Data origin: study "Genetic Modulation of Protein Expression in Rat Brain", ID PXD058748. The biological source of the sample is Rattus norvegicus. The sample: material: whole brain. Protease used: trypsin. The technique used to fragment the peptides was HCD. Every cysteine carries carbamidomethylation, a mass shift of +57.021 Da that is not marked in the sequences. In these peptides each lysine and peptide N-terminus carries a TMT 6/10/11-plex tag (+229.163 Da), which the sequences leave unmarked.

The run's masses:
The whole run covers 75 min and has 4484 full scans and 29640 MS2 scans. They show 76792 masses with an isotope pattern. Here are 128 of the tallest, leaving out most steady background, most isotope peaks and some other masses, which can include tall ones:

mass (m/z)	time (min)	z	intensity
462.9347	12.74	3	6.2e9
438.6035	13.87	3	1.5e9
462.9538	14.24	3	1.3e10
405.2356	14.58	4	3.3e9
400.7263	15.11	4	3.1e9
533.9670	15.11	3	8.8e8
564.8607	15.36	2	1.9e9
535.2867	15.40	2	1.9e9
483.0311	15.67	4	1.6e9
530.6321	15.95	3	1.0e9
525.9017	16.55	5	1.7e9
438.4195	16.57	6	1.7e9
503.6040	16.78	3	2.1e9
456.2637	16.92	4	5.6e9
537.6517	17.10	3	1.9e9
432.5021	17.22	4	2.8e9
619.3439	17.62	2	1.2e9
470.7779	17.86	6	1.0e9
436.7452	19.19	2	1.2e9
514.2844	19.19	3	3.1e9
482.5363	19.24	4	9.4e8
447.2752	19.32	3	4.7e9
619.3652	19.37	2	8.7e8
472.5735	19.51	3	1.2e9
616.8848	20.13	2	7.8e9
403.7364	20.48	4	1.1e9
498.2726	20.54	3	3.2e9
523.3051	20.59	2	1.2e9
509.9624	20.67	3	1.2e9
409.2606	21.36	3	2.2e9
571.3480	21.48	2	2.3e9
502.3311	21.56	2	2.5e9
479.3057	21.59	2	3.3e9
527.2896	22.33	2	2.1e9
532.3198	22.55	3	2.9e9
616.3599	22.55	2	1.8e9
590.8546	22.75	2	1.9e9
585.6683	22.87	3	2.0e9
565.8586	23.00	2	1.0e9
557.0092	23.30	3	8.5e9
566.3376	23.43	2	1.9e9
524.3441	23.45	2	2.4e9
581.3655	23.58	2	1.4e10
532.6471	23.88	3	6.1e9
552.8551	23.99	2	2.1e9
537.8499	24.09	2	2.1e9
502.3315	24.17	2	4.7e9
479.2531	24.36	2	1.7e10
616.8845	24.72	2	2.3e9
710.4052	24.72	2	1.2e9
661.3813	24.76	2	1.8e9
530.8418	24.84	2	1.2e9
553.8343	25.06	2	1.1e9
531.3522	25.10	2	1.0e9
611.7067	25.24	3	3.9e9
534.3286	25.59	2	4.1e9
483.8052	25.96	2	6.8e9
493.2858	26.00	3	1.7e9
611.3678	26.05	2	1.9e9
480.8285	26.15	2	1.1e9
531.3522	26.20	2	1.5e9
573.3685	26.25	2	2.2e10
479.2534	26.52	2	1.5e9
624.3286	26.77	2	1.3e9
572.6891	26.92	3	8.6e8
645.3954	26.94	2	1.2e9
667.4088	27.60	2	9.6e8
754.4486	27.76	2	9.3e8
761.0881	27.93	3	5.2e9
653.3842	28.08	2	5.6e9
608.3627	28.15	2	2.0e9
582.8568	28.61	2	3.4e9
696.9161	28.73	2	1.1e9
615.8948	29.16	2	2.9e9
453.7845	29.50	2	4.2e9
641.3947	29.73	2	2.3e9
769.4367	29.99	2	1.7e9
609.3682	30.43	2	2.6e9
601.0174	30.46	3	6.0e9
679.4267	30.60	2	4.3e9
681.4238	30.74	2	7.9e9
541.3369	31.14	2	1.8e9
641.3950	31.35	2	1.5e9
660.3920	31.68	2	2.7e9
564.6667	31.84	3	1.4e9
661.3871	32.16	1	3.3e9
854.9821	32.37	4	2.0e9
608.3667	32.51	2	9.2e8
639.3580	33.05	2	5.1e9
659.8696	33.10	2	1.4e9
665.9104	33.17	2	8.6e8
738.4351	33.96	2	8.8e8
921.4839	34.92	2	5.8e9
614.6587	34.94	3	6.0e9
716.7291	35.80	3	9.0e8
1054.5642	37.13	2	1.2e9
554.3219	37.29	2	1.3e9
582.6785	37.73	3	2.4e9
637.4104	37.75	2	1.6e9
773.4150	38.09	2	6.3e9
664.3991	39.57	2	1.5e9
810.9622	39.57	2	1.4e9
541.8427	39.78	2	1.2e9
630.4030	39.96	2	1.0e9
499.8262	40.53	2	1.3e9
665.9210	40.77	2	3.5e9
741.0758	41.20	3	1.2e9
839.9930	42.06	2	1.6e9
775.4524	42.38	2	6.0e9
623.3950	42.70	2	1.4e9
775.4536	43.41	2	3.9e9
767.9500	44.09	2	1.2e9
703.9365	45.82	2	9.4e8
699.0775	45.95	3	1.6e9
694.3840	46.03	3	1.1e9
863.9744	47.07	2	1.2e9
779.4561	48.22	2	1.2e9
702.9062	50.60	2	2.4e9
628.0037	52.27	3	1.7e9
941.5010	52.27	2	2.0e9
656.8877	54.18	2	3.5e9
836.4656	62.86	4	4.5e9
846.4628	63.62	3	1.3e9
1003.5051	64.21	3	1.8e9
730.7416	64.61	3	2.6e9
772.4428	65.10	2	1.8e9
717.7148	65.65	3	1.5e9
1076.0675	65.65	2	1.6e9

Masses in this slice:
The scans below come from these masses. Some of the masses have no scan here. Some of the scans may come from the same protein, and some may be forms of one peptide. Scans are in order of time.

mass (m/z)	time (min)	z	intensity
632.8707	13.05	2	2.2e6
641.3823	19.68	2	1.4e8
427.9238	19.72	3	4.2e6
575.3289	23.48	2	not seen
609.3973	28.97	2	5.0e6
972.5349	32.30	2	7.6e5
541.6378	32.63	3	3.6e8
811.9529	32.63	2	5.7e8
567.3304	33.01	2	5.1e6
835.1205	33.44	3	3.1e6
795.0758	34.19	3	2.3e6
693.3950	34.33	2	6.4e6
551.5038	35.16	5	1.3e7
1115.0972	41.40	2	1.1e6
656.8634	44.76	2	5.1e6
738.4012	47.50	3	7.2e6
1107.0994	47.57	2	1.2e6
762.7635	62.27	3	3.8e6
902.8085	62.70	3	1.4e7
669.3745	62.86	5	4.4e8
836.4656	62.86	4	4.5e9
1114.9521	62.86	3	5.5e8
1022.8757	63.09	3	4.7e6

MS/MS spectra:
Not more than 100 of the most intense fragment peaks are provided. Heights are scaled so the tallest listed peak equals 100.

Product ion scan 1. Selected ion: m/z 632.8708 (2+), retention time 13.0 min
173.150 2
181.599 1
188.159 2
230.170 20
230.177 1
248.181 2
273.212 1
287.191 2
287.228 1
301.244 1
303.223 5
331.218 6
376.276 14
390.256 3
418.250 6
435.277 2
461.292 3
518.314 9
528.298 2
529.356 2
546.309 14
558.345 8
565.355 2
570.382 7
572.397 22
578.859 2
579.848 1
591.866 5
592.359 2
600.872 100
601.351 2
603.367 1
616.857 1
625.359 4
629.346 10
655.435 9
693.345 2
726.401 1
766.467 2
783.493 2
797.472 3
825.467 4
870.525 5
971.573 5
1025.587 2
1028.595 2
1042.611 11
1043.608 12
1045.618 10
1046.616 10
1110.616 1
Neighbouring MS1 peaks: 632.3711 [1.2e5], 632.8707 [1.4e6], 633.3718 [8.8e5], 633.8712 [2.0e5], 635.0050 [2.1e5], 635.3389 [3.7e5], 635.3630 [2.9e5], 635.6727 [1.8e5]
Fragment ions:
376.276  y1 +K
572.397  y3 +PV
331.218  b1 +T
418.250  b2 +S
546.309  b3 +Q
693.345  b4 +M(ox)
655.435  y4-CH4SO
783.493  y5-CH4SO
870.525  y6-CH4SO
528.298  b3-H2O
629.346  b4-CH4SO
726.401  b5-CH4SO
825.467  b6-CH4SO
303.223  a1
390.256  a2
518.314  a3
600.872  prec-CH4SO++
230.170  intact tag
Sequence: TSQM(ox)PVK 0.98
Source protein: BTB/POZ domain-containing protein KCTD5 (Kctd5, B5DEL1)

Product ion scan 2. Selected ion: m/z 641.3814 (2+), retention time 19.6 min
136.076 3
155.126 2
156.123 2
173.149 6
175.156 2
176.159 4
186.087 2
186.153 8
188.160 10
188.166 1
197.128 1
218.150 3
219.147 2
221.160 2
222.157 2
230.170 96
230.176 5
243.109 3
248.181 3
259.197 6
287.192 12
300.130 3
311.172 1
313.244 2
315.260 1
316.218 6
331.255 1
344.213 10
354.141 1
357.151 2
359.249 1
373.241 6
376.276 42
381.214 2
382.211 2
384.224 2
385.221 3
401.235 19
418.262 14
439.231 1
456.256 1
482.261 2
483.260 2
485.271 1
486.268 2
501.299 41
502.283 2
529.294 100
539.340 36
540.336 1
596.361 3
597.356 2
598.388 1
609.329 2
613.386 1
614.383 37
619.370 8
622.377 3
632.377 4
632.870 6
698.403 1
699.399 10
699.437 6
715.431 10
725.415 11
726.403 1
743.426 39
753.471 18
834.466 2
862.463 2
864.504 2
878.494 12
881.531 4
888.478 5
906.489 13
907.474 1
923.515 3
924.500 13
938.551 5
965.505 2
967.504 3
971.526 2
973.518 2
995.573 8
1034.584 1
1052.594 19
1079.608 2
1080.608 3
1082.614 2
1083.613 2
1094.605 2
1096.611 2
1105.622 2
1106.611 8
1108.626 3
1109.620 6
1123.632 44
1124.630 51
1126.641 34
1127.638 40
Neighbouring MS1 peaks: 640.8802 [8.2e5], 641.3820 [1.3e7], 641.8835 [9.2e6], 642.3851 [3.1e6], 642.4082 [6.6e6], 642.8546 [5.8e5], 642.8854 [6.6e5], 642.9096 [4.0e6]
Fragment ions:
376.276  y1 +K
539.340  y2 +Y
753.471  y4 +IT
881.531  y5 +Q
938.551  y6 +G
995.573  y7 +G
287.192  b1 +G
344.213  b2 +G
401.235  b3 +G
529.294  b4 +Q
743.426  b6 +IT
906.489  b7 +Y
359.249  y1-NH3
622.377  y3-H2O
864.504  y5-NH3
725.415  b6-H2O
726.403  b6-NH3
888.478  b7-H2O
259.197  a1
316.218  a2
373.241  a3
501.299  a4
715.431  a6
878.494  a7
632.377  prec-H2O++
632.870  prec-NH3++
243.109  internal GGQ
136.076  imm Y
230.170  intact tag
Sequence: GGGQITYK 0.99
Source protein: a variant or close relative of Neurexin-1 (Nrxn1, Q63372)

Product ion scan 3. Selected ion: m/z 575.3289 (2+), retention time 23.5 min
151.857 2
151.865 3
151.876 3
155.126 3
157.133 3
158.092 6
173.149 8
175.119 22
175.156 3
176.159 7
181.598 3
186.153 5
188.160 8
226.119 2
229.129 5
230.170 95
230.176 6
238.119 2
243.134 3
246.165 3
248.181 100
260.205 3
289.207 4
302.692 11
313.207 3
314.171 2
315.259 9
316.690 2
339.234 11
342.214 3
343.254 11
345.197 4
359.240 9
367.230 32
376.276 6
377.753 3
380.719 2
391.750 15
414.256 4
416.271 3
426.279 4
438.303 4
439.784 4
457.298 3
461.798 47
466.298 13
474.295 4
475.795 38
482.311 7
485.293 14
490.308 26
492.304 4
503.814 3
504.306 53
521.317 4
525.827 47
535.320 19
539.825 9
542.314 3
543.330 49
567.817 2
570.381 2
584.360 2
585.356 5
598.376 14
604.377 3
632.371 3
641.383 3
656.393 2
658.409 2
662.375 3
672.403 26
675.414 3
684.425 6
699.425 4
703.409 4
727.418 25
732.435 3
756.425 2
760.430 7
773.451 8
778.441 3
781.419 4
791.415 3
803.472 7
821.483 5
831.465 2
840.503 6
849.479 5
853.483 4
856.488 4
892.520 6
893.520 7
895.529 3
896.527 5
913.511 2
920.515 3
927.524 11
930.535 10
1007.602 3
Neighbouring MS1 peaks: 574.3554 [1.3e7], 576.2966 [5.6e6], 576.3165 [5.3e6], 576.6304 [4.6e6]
Fragment ions:
175.119  y1 +R
359.240  y3 +LA
672.403  y6 +ALE
773.451  y7 +T
662.375  b4
791.415  b5 +E
158.092  y1-NH3
229.129  y2-NH3
342.214  y3-NH3
756.425  y7-NH3
414.256  b2-CH4SO
485.293  b3-CH4SO
598.376  b4-CH4SO
727.418  b5-CH4SO
840.503  b6-CH4SO
543.330  prec-CH4SO++
230.170  intact tag
Sequence: M(ox)TALELAR 0.90
Source protein: Dehydrogenase/reductase 13 (Dhrs13, A0ABK0LED0)

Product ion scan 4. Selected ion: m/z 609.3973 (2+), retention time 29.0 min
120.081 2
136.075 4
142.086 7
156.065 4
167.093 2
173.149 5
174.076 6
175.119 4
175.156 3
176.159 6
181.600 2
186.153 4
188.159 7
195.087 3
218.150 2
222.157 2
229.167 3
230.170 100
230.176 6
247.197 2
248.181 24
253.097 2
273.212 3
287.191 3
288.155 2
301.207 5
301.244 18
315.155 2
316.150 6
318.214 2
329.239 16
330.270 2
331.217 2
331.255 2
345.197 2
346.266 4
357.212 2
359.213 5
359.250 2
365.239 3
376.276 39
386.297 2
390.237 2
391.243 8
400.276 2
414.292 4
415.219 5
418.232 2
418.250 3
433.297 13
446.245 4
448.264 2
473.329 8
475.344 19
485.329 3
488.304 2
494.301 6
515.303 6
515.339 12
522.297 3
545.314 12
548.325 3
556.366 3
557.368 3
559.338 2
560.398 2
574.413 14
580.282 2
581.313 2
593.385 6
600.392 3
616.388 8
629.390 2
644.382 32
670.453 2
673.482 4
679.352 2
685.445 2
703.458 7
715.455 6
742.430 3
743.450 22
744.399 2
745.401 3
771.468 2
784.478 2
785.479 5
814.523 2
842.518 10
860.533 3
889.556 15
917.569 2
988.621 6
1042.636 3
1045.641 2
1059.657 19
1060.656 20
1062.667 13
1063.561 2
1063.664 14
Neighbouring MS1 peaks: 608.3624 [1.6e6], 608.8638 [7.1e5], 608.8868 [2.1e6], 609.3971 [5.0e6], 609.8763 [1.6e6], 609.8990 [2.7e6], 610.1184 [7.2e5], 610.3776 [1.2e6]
Fragment ions:
376.276  y1 +K
475.344  y2 +V
574.413  y3 +V
673.482  y4 +V
889.556  y6 +TD
329.239  b1 +V
545.314  b3 +TD
644.382  b4 +V
743.450  b5 +V
842.518  b6 +V
359.250  y1-NH3
301.244  a1
616.388  a4
715.455  a5
814.523  a6
600.392  prec-H2O++
316.150  internal TDV
415.219  internal TDVV
230.170  intact tag
Sequence: VTDVVVK 0.95
Source protein: Protein NDNF (Ndnf, A0ABK0LE57)

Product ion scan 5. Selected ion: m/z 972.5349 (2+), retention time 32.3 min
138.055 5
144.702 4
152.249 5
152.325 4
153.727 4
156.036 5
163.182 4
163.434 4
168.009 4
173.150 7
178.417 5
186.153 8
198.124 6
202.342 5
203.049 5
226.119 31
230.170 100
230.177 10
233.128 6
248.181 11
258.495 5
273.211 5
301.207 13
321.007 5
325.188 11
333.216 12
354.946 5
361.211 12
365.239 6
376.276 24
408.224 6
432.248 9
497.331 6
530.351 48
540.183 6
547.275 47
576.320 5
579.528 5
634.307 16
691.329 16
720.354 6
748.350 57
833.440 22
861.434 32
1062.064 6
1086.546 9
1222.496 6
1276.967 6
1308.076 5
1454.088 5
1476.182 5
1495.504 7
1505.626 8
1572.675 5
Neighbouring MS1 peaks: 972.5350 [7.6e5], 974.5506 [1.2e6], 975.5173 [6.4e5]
Fragment ions:
376.276  y1 +K
530.351  y3 +PG
361.211  b1 +M
432.248  b2 +A
547.275  b3 +D
634.307  b4 +S
691.329  b5 +G
748.350  b6 +G
861.434  b7 +L
1086.546  b9 +PQ
333.216  a1
720.354  a6
833.440  a7
198.124  internal PQ-CO
226.119  internal PQ
325.188  internal PQV
230.170  intact tag
Sequence: MADSGGLPQVTQPGK 0.99
Source protein: Protein NDRG4 (Ndrg4, Q9Z2L9)

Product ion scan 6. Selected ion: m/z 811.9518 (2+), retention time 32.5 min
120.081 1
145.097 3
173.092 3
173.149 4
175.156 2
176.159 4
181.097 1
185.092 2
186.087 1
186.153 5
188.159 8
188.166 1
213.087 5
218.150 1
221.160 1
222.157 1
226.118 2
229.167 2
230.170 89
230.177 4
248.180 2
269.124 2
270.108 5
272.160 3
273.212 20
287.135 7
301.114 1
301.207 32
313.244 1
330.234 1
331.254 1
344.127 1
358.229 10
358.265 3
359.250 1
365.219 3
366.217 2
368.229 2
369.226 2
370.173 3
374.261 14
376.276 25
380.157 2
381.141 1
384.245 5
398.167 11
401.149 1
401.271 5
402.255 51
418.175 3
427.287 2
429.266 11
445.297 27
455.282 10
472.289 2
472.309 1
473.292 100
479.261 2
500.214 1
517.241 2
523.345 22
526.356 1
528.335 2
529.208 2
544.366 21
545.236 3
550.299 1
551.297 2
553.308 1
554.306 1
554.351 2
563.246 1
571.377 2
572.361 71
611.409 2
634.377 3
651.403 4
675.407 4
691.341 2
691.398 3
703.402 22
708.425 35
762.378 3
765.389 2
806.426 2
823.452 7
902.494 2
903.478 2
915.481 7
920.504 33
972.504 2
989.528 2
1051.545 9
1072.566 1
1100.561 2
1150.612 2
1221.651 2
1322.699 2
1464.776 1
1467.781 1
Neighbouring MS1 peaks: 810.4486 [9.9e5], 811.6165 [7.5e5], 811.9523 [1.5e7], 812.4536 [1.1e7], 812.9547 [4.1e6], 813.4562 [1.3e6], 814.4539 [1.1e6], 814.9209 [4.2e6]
Fragment ions:
376.276  y1 +K
523.345  y2 +F
651.403  y3 +Q
708.425  y4 +G
823.452  y5 +D
920.504  y6 +P
1051.545  y7 +M
1150.612  y8 +V
1221.651  y9 +A
1322.699  y10 +T
301.207  b1 +A
402.255  b2 +T
473.292  b3 +A
572.361  b4 +V
703.402  b5 +M
915.481  b7 +PD
972.504  b8 +G
1100.561  b9 +Q
358.265  y1-H2O
359.250  y1-NH3
634.377  y3-NH3
691.398  y4-NH3
806.426  y5-NH3
902.494  y6-H2O
903.478  y6-NH3
384.245  b2-H2O
455.282  b3-H2O
554.351  b4-H2O
273.212  a1
374.261  a2
445.297  a3
544.366  a4
675.407  a5
1072.566  a9
145.097  internal TA-CO
173.092  internal TA
185.092  internal PD-CO
186.087  internal GQ
213.087  internal PD
270.108  internal PDG
272.160  internal TAV
301.114  internal DGQ
344.127  internal MPD
398.167  internal PDGQ
401.149  internal MPDG
545.236  internal PDGQF
120.081  imm F
230.170  intact tag
Sequence: ATAVMPDGQFK 0.99
Source protein: Peroxiredoxin-1 (Prdx1, Q63716)

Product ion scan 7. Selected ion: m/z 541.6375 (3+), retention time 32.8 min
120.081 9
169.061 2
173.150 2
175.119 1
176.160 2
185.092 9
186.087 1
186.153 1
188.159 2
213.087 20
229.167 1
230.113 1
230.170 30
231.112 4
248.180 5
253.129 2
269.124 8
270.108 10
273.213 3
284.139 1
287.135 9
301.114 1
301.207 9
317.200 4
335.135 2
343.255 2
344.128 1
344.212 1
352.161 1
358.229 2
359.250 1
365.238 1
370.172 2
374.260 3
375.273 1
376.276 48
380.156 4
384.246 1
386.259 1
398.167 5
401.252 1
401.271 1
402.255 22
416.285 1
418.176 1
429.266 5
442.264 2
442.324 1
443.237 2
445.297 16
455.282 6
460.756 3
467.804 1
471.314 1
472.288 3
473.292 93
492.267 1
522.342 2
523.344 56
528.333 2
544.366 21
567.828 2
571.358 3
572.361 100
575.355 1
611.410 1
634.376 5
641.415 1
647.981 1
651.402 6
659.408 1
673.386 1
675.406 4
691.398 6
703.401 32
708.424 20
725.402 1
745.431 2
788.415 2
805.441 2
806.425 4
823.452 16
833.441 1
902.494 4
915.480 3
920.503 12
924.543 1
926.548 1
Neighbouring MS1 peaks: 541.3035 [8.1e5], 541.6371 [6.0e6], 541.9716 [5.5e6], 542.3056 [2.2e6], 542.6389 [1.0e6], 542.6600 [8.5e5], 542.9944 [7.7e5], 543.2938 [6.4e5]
The same neutral mass as scan 6, in a different charge state and at about the same time. Shared peaks include that scan's b5, b7, y1, y2, y3, y4, y5 and y6.
Fragment ions:
376.276  y1 +K
523.344  y2 +F
651.402  y3 +Q
708.424  y4 +G
823.452  y5 +D
920.503  y6 +P
460.756  y6++
301.207  b1 +A
402.255  b2 +T
473.292  b3 +A
572.361  b4 +V
703.401  b5 +M
915.480  b7 +PD
359.250  y1-NH3
634.376  y3-NH3
691.398  y4-NH3
805.441  y5-H2O
806.425  y5-NH3
902.494  y6-H2O
384.246  b2-H2O
455.282  b3-H2O
273.213  a1
374.260  a2
445.297  a3
544.366  a4
675.406  a5
185.092  internal PD-CO
186.087  internal GQ
213.087  internal PD
270.108  internal PDG
301.114  internal DGQ
344.128  internal MPD
398.167  internal PDGQ
120.081  imm F
230.170  intact tag
Sequence: ATAVMPDGQFK 0.99
Source protein: Peroxiredoxin-1 (Prdx1, Q63716)

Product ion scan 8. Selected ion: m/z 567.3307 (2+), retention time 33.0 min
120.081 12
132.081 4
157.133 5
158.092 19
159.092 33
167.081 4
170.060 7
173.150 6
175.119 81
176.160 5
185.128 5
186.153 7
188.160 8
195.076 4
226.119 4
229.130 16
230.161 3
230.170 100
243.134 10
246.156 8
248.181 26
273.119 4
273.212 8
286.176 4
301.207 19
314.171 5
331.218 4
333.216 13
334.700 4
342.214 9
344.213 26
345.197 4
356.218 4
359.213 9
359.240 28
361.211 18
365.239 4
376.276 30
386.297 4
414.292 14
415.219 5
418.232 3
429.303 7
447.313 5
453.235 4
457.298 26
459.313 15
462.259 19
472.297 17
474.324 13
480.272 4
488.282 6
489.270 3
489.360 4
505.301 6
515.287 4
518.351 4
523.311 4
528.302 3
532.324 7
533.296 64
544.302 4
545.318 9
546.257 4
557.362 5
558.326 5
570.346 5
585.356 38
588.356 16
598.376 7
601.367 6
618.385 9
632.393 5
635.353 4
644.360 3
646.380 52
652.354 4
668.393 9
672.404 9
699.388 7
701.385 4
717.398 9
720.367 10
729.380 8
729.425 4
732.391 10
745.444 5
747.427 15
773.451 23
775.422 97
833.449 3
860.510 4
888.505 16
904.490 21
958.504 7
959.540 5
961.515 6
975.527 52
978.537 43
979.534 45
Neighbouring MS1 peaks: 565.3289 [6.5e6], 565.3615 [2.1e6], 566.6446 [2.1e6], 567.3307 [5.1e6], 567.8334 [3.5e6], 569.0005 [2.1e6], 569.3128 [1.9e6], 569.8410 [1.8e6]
Compared with scan 3, the neutral mass is about 16.00 Da lighter. Recurring here: scan 3's y1, y3, y6 and y7. Moved by the same mass: that scan's b4 to 646.380, b5 to 775.422.
Fragment ions:
175.119  y1 +R
246.156  y2 +A
359.240  y3 +L
488.282  y4 +E
601.367  y5 +L
672.404  y6 +A
773.451  y7 +T
361.211  b1 +M
462.259  b2 +T
533.296  b3 +A
646.380  b4 +L
775.422  b5 +E
888.505  b6 +L
959.540  b7 +A
158.092  y1-NH3
229.130  y2-NH3
342.214  y3-NH3
515.287  b3-H2O
333.216  a1
505.301  a3
618.385  a4
747.427  a5
860.510  a6
558.326  prec-H2O++
286.176  internal TAL
314.171  internal ALE
356.218  internal LEL
415.219  internal TALE
230.170  intact tag
Sequence: MTALELAR 0.99
Source protein: Dehydrogenase/reductase 13 (Dhrs13, A0ABK0LED0)

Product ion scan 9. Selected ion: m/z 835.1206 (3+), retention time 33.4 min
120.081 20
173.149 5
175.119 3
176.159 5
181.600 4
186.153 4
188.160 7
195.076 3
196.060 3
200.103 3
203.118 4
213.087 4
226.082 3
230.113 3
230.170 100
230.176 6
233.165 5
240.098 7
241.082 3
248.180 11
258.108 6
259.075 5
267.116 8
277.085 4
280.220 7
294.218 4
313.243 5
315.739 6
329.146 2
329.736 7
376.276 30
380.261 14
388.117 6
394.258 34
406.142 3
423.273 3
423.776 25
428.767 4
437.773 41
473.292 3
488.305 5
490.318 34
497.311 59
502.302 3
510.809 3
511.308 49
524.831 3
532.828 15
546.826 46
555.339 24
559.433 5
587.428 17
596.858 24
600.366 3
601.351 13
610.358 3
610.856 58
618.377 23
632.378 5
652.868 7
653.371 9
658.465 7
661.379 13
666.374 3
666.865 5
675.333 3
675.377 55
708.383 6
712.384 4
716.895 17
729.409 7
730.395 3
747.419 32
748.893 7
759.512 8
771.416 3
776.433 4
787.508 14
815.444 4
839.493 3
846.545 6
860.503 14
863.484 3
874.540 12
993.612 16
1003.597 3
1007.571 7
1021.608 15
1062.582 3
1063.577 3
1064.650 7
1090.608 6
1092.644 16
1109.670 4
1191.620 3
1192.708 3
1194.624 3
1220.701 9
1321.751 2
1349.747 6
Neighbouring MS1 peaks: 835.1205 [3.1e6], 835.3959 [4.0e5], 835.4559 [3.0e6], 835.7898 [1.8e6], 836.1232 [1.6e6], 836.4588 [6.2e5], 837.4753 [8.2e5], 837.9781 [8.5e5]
Fragment ions:
376.276  y1 +K
490.318  y2 +N
618.377  y3 +Q
747.419  y4 +E
860.503  y5 +I
1007.571  y6 +F
587.428  b1 +K
294.218  b1++
658.465  b2 +A
329.736  b2++
787.508  b3 +E
394.258  b3++
874.540  b4 +S
437.773  b4++
1021.608  b5 +F
511.308  b5++
1092.644  b6 +A
546.826  b6++
1220.701  b7 +Q
610.856  b7++
1349.747  b8 +E
675.377  b8++
748.893  b9++ +M(ox)
473.292  y2-NH3
600.366  y3-H2O
601.351  y3-NH3
729.409  y4-H2O
730.395  y4-NH3
1090.608  y7-CH4SO
428.767  b4-H2O++
1003.597  b5-H2O
502.302  b5-H2O++
666.374  b8-H2O++
666.865  b8-NH3++
559.433  a1
759.512  a3
846.545  a4
993.612  a5
1064.650  a6
1192.708  a7
1321.751  a8
200.103  internal AQ
230.113  internal QE-CO
240.098  internal QE-H2O
258.108  internal QE
259.075  internal EM(ox)-H2O
277.085  internal EM(ox)
329.146  internal AQE
120.081  imm F
230.170  intact tag
Sequence: KAESFAQEM(ox)FIEQNK 0.99
Source protein: Shootin-1 (Shtn1, A0MZ67)

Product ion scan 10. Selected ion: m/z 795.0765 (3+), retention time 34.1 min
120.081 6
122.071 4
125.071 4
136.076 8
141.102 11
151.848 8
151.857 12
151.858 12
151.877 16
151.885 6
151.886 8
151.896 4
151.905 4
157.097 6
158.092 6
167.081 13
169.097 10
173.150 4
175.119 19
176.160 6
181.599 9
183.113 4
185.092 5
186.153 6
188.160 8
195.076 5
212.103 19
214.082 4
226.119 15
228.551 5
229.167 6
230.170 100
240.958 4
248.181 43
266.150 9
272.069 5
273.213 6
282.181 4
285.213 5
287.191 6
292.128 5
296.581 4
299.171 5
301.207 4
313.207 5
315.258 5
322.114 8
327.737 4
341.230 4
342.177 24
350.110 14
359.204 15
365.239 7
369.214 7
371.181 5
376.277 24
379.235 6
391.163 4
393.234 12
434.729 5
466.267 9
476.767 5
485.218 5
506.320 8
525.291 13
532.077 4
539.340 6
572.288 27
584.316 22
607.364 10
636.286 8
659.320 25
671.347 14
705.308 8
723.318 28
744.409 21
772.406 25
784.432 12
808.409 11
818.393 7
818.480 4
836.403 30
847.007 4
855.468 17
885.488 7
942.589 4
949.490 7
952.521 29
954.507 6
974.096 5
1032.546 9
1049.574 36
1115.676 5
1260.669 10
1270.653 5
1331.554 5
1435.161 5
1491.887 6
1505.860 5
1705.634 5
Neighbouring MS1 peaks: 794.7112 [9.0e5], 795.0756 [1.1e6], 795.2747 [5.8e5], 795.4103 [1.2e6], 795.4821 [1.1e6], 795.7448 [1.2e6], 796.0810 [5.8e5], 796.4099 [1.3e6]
Fragment ions:
175.119  y1 +R
359.204  y3 +PS
584.316  y5 +PQ
671.347  y6 +S
784.432  y7 +L
855.468  y8 +A
952.521  y9 +P
476.767  y9++
1049.574  y10 +P
525.291  y10++
1260.669  y12 +PN
636.286  b4
723.318  b5 +S
836.403  b6 +L
949.490  b7 +I
158.092  y1-NH3
342.177  y3-NH3
1032.546  y10-NH3
572.288  b4-CH4SO
659.320  b5-CH4SO
705.308  b5-H2O
772.406  b6-CH4SO
818.393  b6-H2O
885.488  b7-CH4SO
1270.653  b11-CH4SO
808.409  a6
266.150  internal PPA
282.181  internal PAL
369.214  internal PALS
379.235  internal PPAL
466.267  internal PPALS
230.170  intact tag
Sequence: M(ox)SGDSLISSPNPPALSPQPSR 0.99
Source protein: Mitochondrial antiviral-signaling protein (Mavs, Q66HG9)

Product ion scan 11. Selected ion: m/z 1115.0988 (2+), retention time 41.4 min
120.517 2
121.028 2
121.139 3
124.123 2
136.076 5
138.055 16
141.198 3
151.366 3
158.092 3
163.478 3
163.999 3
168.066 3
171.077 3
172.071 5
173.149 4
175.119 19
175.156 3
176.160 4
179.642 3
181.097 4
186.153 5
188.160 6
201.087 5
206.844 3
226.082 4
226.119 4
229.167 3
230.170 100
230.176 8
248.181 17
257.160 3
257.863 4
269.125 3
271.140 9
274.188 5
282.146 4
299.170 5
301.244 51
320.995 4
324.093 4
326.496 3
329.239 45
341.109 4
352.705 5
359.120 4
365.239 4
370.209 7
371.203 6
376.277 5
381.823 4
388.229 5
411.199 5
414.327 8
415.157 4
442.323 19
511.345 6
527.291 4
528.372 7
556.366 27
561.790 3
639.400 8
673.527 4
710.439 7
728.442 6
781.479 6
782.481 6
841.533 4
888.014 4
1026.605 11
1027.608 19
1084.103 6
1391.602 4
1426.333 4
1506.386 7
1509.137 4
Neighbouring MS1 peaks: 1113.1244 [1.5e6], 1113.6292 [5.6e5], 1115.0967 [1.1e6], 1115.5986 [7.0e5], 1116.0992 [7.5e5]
Fragment ions:
175.119  y1 +R
274.188  y2 +V
388.229  y3 +N
728.442  y7
841.533  y8 +I
1026.605  y10 +AN
329.239  b1 +V
442.323  b2 +L
556.366  b3 +N
158.092  y1-NH3
257.160  y2-NH3
371.203  y3-NH3
527.291  y5-NH3
639.400  b4-CH4SO
710.439  b5-CH4SO
781.479  b6-CH4SO
301.244  a1
414.327  a2
528.372  a3
271.140  internal VGN
299.170  internal ANI
341.109  internal END-H2O
359.120  internal END
370.209  internal ANIA
415.157  internal NDAN
230.170  intact tag
Sequence: VLNM(ox)AAENDANIAIVGNVR 0.99
Source protein: Neurexin-1 (Nrxn1, Q63372)

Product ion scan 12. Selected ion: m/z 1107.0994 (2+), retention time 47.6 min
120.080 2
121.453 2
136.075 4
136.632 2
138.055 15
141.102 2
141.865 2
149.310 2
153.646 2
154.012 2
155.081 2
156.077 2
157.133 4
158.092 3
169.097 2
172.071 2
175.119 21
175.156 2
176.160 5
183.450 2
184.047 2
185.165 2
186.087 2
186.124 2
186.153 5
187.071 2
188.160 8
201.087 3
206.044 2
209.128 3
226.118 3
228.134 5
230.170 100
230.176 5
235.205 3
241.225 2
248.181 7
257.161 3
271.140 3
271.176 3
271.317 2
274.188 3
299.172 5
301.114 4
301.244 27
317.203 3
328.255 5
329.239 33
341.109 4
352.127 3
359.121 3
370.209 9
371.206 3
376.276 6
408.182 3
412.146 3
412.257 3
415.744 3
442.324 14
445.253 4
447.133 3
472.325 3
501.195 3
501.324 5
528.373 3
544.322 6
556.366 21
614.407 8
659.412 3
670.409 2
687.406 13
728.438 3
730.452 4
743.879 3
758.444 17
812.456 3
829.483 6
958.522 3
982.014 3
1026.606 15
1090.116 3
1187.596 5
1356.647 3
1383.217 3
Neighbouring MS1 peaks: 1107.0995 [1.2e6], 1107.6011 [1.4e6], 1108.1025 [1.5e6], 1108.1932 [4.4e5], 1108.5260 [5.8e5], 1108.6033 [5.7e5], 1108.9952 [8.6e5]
Relative to scan 11, the neutral mass is about 16.00 Da lighter. Recurring here: scan 11's b1, b2, b3, y1, y2, y7 and y10.
Fragment ions:
175.119  y1 +R
274.188  y2 +V
445.253  y4 +GN
544.322  y5 +V
728.438  y7 +AI
1026.606  y10 +ANI
329.239  b1 +V
442.324  b2 +L
556.366  b3 +N
687.406  b4 +M
758.444  b5 +A
829.483  b6 +A
958.522  b7 +E
1187.596  b9 +ND
158.092  y1-NH3
257.161  y2-NH3
371.206  y3-NH3
812.456  b6-NH3
301.244  a1
528.373  a3
659.412  a4
730.452  a5
271.140  internal VGN
299.172  internal ANI
301.114  internal NDA
341.109  internal END-H2O
359.121  internal END
370.209  internal ANIA
412.257  internal NIAI
230.170  intact tag
Sequence: VLNMAAENDANIAIVGNVR 0.99
Source protein: Neurexin-1 (Nrxn1, Q63372)

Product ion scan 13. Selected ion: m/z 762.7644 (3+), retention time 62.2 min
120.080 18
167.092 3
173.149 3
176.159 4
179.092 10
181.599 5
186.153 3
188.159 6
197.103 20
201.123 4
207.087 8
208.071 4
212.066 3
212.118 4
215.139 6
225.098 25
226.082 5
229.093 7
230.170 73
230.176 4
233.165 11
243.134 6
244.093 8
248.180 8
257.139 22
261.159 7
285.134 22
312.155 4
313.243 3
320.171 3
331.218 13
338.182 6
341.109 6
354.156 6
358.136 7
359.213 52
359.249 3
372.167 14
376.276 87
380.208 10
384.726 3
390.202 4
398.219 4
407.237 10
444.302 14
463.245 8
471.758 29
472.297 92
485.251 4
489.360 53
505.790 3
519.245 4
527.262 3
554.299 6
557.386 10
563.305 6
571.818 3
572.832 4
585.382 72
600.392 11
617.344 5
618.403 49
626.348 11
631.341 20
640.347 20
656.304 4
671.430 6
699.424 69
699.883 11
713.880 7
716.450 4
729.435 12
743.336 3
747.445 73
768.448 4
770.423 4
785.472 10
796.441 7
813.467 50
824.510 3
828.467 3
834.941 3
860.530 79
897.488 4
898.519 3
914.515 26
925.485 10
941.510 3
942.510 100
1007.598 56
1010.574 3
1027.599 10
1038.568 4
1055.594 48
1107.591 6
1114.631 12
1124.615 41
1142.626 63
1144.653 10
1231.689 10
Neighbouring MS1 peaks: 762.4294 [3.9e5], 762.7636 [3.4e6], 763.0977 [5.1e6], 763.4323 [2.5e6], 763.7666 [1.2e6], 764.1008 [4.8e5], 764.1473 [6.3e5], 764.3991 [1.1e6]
Fragment ions:
376.276  y1 +K
489.360  y2 +I
618.403  y3 +E
747.445  y4 +E
860.530  y5 +L
1007.598  y6 +F
1144.653  y7 +H
572.832  y7++
1231.689  y8 +S
359.213  b1 +E
472.297  b2 +L
585.382  b3 +I
699.424  b4 +N
813.467  b5 +N
942.510  b6 +E
1055.594  b7 +L
1142.626  b8 +S
640.347  b9++ +H
713.880  b10++ +F
770.423  b11++ +L
834.941  b12++ +E
359.249  y1-NH3
600.392  y3-H2O
729.435  y4-H2O
796.441  b5-NH3
925.485  b6-NH3
1038.568  b7-NH3
1124.615  b8-H2O
631.341  b9-H2O++
331.218  a1
444.302  a2
557.386  a3
671.430  a4
785.472  a5
914.515  a6
1027.599  a7
1114.631  a8
197.103  internal SH-CO
201.123  internal LS
207.087  internal SH-H2O
215.139  internal EL-CO
225.098  internal SH
226.082  internal NE-H2O
229.093  internal NN
233.165  internal FL-CO
243.134  internal EL
244.093  internal NE
257.139  internal HF-CO
261.159  internal FL
285.134  internal HF
320.171  internal LSH-H2O
338.182  internal LSH
354.156  internal SHF-H2O
358.136  internal NNE
372.167  internal SHF
390.202  internal FLE
398.219  internal HFL
485.251  internal LSHF
519.245  internal FLEE
527.262  internal HFLE
120.080  imm F
230.170  intact tag
Sequence: ELINNELSHFLEEIK 0.99
Source protein: Protein S100-B (S100b, P04631)

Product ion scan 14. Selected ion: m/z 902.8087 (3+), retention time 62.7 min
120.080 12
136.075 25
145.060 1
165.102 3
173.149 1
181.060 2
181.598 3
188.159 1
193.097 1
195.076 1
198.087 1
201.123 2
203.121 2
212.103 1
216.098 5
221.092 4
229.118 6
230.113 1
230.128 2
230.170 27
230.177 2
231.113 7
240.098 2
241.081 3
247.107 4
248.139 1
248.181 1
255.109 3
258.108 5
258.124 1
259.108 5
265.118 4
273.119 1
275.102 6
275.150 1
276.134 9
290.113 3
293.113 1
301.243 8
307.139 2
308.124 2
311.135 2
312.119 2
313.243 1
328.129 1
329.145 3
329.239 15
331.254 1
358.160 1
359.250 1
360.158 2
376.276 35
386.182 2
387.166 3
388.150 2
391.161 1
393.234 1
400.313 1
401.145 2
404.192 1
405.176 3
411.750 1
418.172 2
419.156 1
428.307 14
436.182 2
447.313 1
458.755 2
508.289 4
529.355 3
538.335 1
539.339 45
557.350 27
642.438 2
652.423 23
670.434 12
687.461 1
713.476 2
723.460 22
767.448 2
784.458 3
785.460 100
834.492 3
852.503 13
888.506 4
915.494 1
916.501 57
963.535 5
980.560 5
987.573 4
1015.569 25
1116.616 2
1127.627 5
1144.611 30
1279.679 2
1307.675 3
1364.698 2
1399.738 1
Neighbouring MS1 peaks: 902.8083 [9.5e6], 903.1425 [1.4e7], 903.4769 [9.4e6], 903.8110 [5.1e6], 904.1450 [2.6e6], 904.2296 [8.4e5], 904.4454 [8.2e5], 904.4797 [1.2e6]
Fragment ions:
376.276  y1 +K
539.339  y2 +Y
652.423  y3 +L
723.460  y4 +A
852.503  y5 +E
980.560  y6 +Q
1127.627  y7 +F
1399.738  y10 +GSQ
329.239  b1 +V
428.307  b2 +V
557.350  b3 +E
670.434  b4 +L
785.460  b5 +D
916.501  b6 +M
1015.569  b7 +V
1144.611  b8 +E
1307.675  b9 +Y
1364.698  b10 +G
359.250  y1-NH3
834.492  y5-H2O
963.535  y6-NH3
767.448  b5-H2O
301.243  a1
400.313  a2
529.355  a3
642.438  a4
888.506  a6
987.573  a7
1116.616  a8
1279.679  a9
145.060  internal GS
193.097  internal YG-CO
198.087  internal SQ-H2O
201.123  internal VE-CO
216.098  internal SQ
221.092  internal YG
229.118  internal VE
230.113  internal QE-CO
240.098  internal QE-H2O
248.139  internal QF-CO
255.109  internal GSQ-H2O
258.108  internal QE
265.118  internal EY-CO
273.119  internal GSQ
275.102  internal EY-H2O
276.134  internal QF
290.113  internal YGS-H2O
293.113  internal EY
308.124  internal YGS
311.135  internal QEA-H2O
329.145  internal QEA
358.160  internal ELD
360.158  internal LDM
387.166  internal FQE-H2O
404.192  internal QFQ
405.176  internal FQE
436.182  internal YGSQ
120.080  imm F
136.075  imm Y
230.170  intact tag
Sequence: VVELDMVEYGSQFQEALYK 0.99
Source protein: Glutaredoxin-2, mitochondrial (Glrx2, Q6AXW1)

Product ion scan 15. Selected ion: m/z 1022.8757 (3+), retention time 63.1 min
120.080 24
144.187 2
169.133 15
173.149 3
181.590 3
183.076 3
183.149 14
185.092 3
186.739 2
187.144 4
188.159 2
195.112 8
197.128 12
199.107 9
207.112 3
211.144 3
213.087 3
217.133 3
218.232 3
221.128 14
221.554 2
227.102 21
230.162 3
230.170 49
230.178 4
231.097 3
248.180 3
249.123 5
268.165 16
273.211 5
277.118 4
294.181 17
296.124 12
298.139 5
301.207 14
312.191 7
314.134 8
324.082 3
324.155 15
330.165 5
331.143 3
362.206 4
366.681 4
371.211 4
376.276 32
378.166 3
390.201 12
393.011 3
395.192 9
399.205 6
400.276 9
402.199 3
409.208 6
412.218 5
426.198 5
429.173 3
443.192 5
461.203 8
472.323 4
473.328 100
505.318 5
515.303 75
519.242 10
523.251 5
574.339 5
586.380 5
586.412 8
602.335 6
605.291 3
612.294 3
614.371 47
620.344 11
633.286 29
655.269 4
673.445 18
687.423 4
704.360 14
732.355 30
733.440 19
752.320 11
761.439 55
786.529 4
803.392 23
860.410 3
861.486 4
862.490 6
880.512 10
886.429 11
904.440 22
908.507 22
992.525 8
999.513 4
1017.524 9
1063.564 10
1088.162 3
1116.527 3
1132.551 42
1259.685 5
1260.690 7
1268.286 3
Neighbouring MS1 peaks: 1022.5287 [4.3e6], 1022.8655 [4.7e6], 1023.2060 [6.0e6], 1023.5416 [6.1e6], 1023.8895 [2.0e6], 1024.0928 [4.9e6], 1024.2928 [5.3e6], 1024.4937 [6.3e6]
Fragment ions:
376.276  y1 +K
473.328  y2 +P
586.412  y3 +L
673.445  y4 +S
786.529  y5 +I
390.201  b1 +C
519.242  b2 +E
633.286  b3 +N
732.355  b4 +V
803.392  b5 +A
904.440  b6 +T
1017.524  b7 +L
1132.551  b8 +D
886.429  b6-H2O
999.513  b7-H2O
362.206  a1
605.291  a3
704.360  a4
294.181  internal PIT-H2O
296.124  internal PES-H2O
312.191  internal PIT
314.134  internal PES
330.165  internal TLD
378.166  internal TFE
461.203  internal PESF
120.080  imm F
230.170  intact tag
Sequence: CENVATLDPITFETPESFISLPK 0.99
Source protein: Neurexin-1 (Nrxn1, Q63372)

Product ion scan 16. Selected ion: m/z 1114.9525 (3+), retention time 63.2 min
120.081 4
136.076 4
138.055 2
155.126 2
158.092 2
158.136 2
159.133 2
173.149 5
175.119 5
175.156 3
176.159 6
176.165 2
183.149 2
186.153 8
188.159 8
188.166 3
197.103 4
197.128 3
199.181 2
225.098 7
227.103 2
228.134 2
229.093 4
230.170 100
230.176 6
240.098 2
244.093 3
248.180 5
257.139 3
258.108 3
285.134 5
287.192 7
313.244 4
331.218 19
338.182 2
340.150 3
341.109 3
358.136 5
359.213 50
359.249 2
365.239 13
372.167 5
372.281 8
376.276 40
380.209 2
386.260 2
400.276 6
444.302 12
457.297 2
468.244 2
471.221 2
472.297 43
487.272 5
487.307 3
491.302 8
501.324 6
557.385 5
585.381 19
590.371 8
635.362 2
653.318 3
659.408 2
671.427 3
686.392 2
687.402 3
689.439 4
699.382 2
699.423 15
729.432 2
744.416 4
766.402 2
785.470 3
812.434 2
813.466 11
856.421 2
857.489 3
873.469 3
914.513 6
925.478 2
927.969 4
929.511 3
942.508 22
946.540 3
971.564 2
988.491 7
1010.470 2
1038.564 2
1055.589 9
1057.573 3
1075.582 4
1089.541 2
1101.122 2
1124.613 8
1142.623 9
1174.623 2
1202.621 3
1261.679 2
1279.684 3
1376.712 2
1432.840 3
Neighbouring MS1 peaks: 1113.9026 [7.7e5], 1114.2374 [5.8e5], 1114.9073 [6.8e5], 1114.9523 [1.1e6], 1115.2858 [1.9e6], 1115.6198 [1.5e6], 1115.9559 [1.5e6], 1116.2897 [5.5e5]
Against scan 13, this peptide measures about 1056.56 Da heavier. The peaks in common include that scan's b2, b3, b4, b5, b6, b7, b8 and y1. Shifted by that mass, divided by the ion's charge: that scan's y7++ to 1101.122 (y14++ here).
Fragment ions:
376.276  y1 +K
491.302  y2 +D
590.371  y3 +V
689.439  y4 +V
946.540  y6 +QE
1075.582  y7 +E
1432.840  y8 +K
1101.122  y14++
359.213  b1 +E
472.297  b2 +L
585.381  b3 +I
699.423  b4 +N
813.466  b5 +N
942.508  b6 +E
1055.589  b7 +L
1142.623  b8 +S
1279.684  b9 +H
359.249  y1-NH3
671.427  y4-H2O
929.511  y6-NH3
1057.573  y7-H2O
925.478  b6-NH3
1038.564  b7-NH3
1124.613  b8-H2O
1261.679  b9-H2O
331.218  a1
444.302  a2
557.385  a3
785.470  a5
914.513  a6
197.103  internal SH-CO
225.098  internal SH
228.134  internal IN
229.093  internal NN
240.098  internal EQ-H2O
244.093  internal NE
257.139  internal HF-CO
258.108  internal EQ
285.134  internal HF
338.182  internal LSH
358.136  internal NNE
372.167  internal SHF
471.221  internal INNE
487.307  internal KE
729.432  internal EEIK
120.081  imm F
230.170  intact tag
Sequence: ELINNELSHFLEEIKEQEVVDK 0.99
Source protein: Protein S100-B (S100b, P04631)

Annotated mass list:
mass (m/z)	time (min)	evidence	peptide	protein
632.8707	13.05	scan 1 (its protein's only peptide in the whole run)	TSQM(ox)PVK	Kctd5 (rests on one peptide)
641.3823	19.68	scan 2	GGGQITYK	a variant or close relative of Nrxn1
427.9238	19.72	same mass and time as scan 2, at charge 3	GGGQITYK	a variant or close relative of Nrxn1
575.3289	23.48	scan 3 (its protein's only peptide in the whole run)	M(ox)TALELAR	Dhrs13 (rests on one peptide)
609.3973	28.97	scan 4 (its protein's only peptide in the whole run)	VTDVVVK	Ndnf (rests on one peptide)
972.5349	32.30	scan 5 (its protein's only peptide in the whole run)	MADSGGLPQVTQPGK	Ndrg4 (rests on one peptide)
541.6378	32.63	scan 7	ATAVMPDGQFK	Prdx1
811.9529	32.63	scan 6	ATAVMPDGQFK	Prdx1
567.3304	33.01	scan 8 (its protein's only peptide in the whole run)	MTALELAR	Dhrs13 (rests on one peptide)
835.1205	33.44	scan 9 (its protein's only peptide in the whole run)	KAESFAQEM(ox)FIEQNK	Shtn1 (rests on one peptide)
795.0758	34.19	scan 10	M(ox)SGDSLISSPNPPALSPQPSR	Mavs
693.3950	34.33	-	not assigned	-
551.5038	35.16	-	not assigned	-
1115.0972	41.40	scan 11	VLNM(ox)AAENDANIAIVGNVR	Nrxn1
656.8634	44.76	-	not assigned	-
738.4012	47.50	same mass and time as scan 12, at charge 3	VLNMAAENDANIAIVGNVR	Nrxn1
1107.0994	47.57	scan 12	VLNMAAENDANIAIVGNVR	Nrxn1
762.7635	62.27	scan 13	ELINNELSHFLEEIK	S100b
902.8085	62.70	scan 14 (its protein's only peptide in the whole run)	VVELDMVEYGSQFQEALYK	Glrx2 (rests on one peptide)
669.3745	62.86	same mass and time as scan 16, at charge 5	ELINNELSHFLEEIKEQEVVDK	S100b
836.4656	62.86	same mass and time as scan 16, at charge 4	ELINNELSHFLEEIKEQEVVDK	S100b
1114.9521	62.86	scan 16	ELINNELSHFLEEIKEQEVVDK	S100b
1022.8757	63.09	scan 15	CENVATLDPITFETPESFISLPK	Nrxn1

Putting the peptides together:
- Scans 2, 11, 12 and 15: 3 peptides of Neurexin-1 (Nrxn1, Q63372) or of its close relatives.
- Scans 13 and 16: 2 peptides of Protein S100-B (S100b, P04631). These scans cover residues 35-56 of its 92 residues.